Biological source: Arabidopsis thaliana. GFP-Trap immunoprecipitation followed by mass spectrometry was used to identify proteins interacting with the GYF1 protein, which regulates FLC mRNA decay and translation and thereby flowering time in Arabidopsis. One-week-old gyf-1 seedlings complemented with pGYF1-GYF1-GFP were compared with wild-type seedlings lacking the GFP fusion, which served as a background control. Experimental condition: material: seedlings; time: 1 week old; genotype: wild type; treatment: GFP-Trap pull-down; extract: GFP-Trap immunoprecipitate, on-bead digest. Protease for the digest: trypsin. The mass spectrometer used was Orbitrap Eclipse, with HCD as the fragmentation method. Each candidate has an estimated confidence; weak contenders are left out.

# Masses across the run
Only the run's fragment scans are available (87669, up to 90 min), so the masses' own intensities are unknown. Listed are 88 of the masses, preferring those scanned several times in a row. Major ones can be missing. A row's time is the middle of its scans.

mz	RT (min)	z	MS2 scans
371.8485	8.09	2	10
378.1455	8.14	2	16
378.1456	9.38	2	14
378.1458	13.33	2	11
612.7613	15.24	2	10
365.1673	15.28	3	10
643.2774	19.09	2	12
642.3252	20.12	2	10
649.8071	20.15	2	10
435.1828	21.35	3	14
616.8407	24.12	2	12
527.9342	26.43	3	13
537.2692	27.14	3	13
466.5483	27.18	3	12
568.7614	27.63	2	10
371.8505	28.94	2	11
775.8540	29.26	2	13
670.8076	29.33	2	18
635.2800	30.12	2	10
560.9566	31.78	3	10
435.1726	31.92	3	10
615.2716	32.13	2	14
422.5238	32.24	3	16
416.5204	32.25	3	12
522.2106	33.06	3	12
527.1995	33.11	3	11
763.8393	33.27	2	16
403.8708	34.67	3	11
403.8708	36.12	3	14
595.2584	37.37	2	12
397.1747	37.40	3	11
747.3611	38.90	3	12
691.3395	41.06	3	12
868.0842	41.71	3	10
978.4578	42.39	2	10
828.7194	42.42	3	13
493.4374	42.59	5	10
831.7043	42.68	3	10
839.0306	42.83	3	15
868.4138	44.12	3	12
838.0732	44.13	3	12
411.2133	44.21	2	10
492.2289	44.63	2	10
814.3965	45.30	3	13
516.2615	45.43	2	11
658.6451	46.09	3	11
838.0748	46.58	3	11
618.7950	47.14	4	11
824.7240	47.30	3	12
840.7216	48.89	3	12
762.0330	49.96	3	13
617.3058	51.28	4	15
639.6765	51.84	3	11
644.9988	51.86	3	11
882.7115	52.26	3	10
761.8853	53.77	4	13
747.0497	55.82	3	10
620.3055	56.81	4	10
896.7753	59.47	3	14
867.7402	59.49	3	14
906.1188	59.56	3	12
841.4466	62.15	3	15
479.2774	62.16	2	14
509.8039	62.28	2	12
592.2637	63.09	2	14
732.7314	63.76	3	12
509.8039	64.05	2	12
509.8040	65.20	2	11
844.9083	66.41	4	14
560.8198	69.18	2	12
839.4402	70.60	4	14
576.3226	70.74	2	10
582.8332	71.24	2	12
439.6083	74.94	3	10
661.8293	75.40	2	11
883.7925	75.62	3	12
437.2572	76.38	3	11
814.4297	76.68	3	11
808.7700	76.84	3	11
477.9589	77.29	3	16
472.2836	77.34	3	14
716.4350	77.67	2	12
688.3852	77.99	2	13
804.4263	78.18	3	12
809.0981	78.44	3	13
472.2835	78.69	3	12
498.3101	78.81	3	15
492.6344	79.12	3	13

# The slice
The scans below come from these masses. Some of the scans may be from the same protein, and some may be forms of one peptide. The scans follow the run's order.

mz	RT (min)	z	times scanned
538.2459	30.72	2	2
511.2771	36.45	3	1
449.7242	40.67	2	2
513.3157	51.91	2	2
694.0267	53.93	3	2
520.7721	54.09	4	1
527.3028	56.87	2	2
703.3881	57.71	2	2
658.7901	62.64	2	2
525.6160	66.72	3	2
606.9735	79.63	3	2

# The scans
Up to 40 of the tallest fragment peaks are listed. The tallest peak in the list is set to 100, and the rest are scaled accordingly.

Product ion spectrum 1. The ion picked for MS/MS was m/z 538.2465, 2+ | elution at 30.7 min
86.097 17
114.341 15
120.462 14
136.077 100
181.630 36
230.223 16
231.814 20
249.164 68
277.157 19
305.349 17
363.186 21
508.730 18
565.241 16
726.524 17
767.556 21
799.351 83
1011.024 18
Ranking:
* YLAYSDGMR [0.90]
From: Bifunctional nuclease 1 (BBD1, Q9FWS6) (or a close relative)
Peak assignments: 86.097 L/I immonium | 136.077 Y immonium | 249.164 a2 | 277.157 b2 | 363.186 y3 | 565.241 y5 | 799.351 y7

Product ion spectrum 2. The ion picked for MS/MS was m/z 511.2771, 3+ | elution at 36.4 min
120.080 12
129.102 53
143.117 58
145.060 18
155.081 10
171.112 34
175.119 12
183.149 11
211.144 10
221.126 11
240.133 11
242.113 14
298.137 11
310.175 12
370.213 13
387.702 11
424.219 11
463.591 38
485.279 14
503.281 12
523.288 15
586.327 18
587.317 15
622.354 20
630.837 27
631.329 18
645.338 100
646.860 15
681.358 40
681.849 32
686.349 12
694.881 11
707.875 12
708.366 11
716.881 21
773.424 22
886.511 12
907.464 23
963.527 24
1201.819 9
Ranking:
* VATSATDLKPIMER [0.99]
From: Methylthioalkylmalate synthase 3, chloroplastic (MAM3, Q9FN52)
Peak assignments: 143.117 a2 | 171.112 b2 | 175.119 y1 | 183.149 int(PI-CO) | 211.144 int(PI) | 587.317 y10^2 | 630.837 y11^2 | 645.338 y5 | 681.358 y12^2 | 707.875 y13-H2O^2 | 708.366 y13-NH3^2 | 716.881 y13^2 | 773.424 y6 | 886.511 y7
Likely interfering peptide: SGPAEKPMIVVNYK, 3+, precursor 511.61. Ions: 145.060 b2 | 242.113 b3 | 310.175 y2 | 424.219 y3 | 523.288 y4 | 622.354 y5 | 963.527 y8

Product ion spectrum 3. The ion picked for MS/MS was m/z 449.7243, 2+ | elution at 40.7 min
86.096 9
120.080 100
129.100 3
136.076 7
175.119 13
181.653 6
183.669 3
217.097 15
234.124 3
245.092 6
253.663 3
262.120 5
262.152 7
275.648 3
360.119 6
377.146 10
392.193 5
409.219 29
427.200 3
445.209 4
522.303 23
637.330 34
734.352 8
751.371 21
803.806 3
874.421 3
Ranking:
* FNDIFSR [0.99]
From: Methylthioalkylmalate synthase 3, chloroplastic (MAM3, Q9FN52)
Peak assignments: 86.096 L/I immonium | 120.080 F immonium | 175.119 y1 | 234.124 a2 | 245.092 b2-NH3 | 262.120 b2 | 262.152 y2 | 360.119 b3-NH3 | 377.146 b3 | 392.193 y3-NH3 | 409.219 y3 | 522.303 y4 | 637.330 y5 | 734.352 y6-NH3 | 751.371 y6

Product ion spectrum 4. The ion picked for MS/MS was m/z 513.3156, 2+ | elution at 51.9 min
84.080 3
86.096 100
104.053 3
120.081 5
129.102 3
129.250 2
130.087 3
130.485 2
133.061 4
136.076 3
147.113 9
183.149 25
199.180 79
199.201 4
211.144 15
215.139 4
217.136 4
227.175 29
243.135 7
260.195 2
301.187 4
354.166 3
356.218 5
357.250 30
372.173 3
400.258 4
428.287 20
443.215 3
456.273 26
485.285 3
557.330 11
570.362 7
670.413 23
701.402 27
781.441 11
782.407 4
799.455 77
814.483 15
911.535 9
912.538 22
Ranking:
* LLELEAPIK [0.99]
From: Serine/threonine-protein phosphatase PP1 isozyme 1 (TOPP1, P30366) (or a close relative)
Peak assignments: 84.080 K-NH3 immonium | 86.096 L/I immonium | 129.102 y1-H2O | 130.087 y1-NH3 | 147.113 y1 | 183.149 int(PI-CO) | 199.180 a2 | 211.144 int(PI) | 215.139 int(LE-CO) | 227.175 b2 | 243.135 int(LE) | 260.195 y2 | 356.218 b3 | 357.250 y3 | 428.287 y4 | 443.215 int(ELEA) | 557.330 y5 | 670.413 y6 | 781.441 y7-H2O | 799.455 y7 | 912.538 y8

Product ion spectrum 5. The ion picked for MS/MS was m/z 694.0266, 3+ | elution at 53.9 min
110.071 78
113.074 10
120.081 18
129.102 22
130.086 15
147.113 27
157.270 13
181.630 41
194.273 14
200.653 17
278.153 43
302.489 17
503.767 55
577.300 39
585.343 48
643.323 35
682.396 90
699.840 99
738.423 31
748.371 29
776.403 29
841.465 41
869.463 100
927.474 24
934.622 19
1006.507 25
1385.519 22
Ranking:
* RPSQVIGMHFMNPPPIMK [0.90]
From: 3-hydroxyacyl-CoA dehydrogenase family protein (At3g15290, Q9LDF5)
Peak assignments: 110.071 H immonium | 120.081 F immonium | 129.102 y1-H2O | 130.086 y1-NH3 | 147.113 y1 | 278.153 y2 | 503.767 b9^2 | 577.300 b10^2 | 585.343 y5 | 682.396 y6 | 699.840 b12^2 | 738.423 b7 | 748.371 b13^2 | 841.465 a8 | 869.463 b8 | 927.474 y8 | 1006.507 b9

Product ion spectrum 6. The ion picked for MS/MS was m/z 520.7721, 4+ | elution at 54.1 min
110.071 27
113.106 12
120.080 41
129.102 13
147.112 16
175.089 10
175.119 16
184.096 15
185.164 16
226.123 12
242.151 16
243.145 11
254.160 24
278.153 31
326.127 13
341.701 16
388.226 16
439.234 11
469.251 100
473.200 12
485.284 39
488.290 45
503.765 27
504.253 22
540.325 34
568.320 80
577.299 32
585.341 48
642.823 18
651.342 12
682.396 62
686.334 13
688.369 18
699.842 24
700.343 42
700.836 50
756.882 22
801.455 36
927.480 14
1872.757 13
The same neutral mass as scan 5, at another charge and at about the same time. The peaks in common include that scan's b9^2, b10^2, b12^2, y1, y2, y5, y6 and y8.
Ranking:
* RPSQVIGMHFMNPPPIMK [0.99]
From: 3-hydroxyacyl-CoA dehydrogenase family protein (At3g15290, Q9LDF5)
Peak assignments: 110.071 H immonium | 120.080 F immonium | 129.102 y1-H2O | 147.112 y1 | 226.123 b4-H2O^2 | 254.160 b2 | 278.153 y2 | 326.127 int(GMH) | 341.701 y6^2 | 439.234 int(PPIM) | 469.251 b4 | 473.200 int(GMHF) | 488.290 y4 | 503.765 b9^2 | 540.325 a5 | 568.320 b5 | 577.299 b10^2 | 585.341 y5 | 642.823 b11^2 | 682.396 y6 | 699.842 b12^2 | 700.343 y12^2 | 756.882 y13^2 | 927.480 y8

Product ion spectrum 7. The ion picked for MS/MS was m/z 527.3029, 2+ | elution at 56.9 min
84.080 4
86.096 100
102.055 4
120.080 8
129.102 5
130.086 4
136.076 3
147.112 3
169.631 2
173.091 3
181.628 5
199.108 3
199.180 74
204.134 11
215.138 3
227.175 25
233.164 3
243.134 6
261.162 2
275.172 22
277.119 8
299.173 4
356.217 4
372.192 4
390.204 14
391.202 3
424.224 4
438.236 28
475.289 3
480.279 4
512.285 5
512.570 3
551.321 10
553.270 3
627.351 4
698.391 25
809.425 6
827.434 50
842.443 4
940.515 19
Ranking:
* ILEFIYAGK [0.99]
From: Indole-3-acetic acid-amido synthetase GH3.10 (GH3.10, Q9ZNS2)
Peak assignments: 84.080 K-NH3 immonium | 86.096 L/I immonium | 102.055 E immonium | 120.080 F immonium | 129.102 y1-H2O | 130.086 y1-NH3 | 136.076 Y immonium | 147.112 y1 | 199.180 a2 | 204.134 y2 | 215.138 int(LE-CO) | 227.175 b2 | 233.164 int(FI-CO) | 243.134 int(LE) | 261.162 int(FI) | 275.172 y3 | 277.119 int(EF) | 356.217 b3 | 372.192 int(LEF-H2O) | 390.204 int(LEF) | 424.224 int(FIY) | 438.236 y4 | 551.321 y5 | 553.270 int(EFIY) | 698.391 y6 | 809.425 y7-H2O | 827.434 y7 | 940.515 y8

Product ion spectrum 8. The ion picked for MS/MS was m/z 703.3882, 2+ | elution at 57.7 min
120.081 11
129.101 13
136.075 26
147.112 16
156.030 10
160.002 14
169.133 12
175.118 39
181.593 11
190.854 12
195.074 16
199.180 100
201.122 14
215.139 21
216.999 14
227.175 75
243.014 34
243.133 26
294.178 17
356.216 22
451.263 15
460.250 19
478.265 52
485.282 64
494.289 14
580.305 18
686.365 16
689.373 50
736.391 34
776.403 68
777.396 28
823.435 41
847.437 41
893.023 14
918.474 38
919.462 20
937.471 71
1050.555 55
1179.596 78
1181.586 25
Ranking:
* ILELNSGVEYLR [0.99]
From: Indole-3-acetic acid-amido synthetase GH3.10 (GH3.10, Q9ZNS2)
Peak assignments: 136.075 Y immonium | 175.118 y1 | 199.180 a2 | 215.139 int(LE-CO) | 227.175 b2 | 243.133 int(LE) | 356.216 b3 | 451.263 y3 | 580.305 y4 | 736.391 y6 | 823.435 y7 | 919.462 y8-H2O | 937.471 y8 | 1050.555 y9 | 1179.596 y10

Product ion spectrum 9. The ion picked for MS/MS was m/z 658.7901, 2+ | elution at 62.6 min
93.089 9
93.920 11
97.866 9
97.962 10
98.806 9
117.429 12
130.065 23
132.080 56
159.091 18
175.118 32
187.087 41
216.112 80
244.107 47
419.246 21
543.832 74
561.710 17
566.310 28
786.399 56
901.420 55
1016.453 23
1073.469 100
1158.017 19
Ranking:
* GWGDDGYFMIR [0.99]
From: Cathepsin B-like protease 3 (CATHB3, Q94K85)
Peak assignments: 159.091 W immonium | 175.118 y1 | 216.112 a2 | 244.107 b2 | 419.246 y3 | 566.310 y4 | 786.399 y6 | 901.420 y7 | 1016.453 y8 | 1073.469 y9

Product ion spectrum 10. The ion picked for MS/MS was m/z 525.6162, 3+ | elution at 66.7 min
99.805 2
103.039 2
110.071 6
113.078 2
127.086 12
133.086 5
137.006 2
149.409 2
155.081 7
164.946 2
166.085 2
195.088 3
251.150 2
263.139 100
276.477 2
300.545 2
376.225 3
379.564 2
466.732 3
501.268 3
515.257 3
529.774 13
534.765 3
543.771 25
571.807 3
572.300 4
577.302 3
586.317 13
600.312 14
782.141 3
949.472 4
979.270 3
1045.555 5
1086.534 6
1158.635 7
Ranking:
* GPSSEALHLGHLIPF [0.85]
From: Tryptophan--tRNA ligase, cytoplasmic (At3g04600, Q9SR15)
Peak assignments: 110.071 H immonium | 127.086 a2 | 155.081 b2 | 166.085 y1 | 195.088 int(GH) | 251.150 int(LH) | 263.139 y2 | 376.225 y3 | 534.765 b11-H2O^2 | 543.771 b11^2 | 600.312 b12^2 | 949.472 b10 | 1086.534 b11

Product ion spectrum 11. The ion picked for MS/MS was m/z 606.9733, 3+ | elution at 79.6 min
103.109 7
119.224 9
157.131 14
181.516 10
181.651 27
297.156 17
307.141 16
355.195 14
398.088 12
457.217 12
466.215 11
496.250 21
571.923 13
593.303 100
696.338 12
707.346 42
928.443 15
Ranking:
* SGPLMDLVDALNPGTYR [0.90]
From: Uric acid degradation bifunctional protein TTL (TTL, Q9LVM5)
Peak assignments: 297.156 y5^2 | 355.195 b4 | 496.250 y4 | 593.303 y5 | 696.338 b7-H2O | 707.346 y6 | 928.443 b9

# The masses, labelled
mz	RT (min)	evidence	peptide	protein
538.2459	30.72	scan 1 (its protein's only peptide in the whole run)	YLAYSDGMR	BBD1 (or a close relative) (rests on one peptide)
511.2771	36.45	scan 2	VATSATDLKPIMER	MAM3
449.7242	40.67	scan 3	FNDIFSR	MAM3
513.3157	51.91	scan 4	LLELEAPIK	TOPP1 (or a close relative)
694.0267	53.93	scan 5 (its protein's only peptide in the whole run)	RPSQVIGMHFMNPPPIMK	3-hydroxyacyl-CoA dehydrogenase family protein (Q9LDF5) (rests on one peptide)
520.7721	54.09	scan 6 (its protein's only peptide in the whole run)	RPSQVIGMHFMNPPPIMK	3-hydroxyacyl-CoA dehydrogenase family protein (Q9LDF5) (rests on one peptide)
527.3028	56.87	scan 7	ILEFIYAGK	GH3.10
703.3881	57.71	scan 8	ILELNSGVEYLR	GH3.10
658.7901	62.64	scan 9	GWGDDGYFMIR	CATHB3
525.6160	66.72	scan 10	GPSSEALHLGHLIPF	At3g04600
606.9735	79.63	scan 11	SGPLMDLVDALNPGTYR	TTL

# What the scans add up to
- Scans 2 and 3: 2 peptides of Methylthioalkylmalate synthase 3, chloroplastic (MAM3, Q9FN52). These scans cover residues 57-70 and 448-454 of its 503 residues.
- Scans 7 and 8: 2 peptides of Indole-3-acetic acid-amido synthetase GH3.10 (GH3.10, Q9ZNS2). These scans cover residues 33-44 and 147-155 of its 591 residues.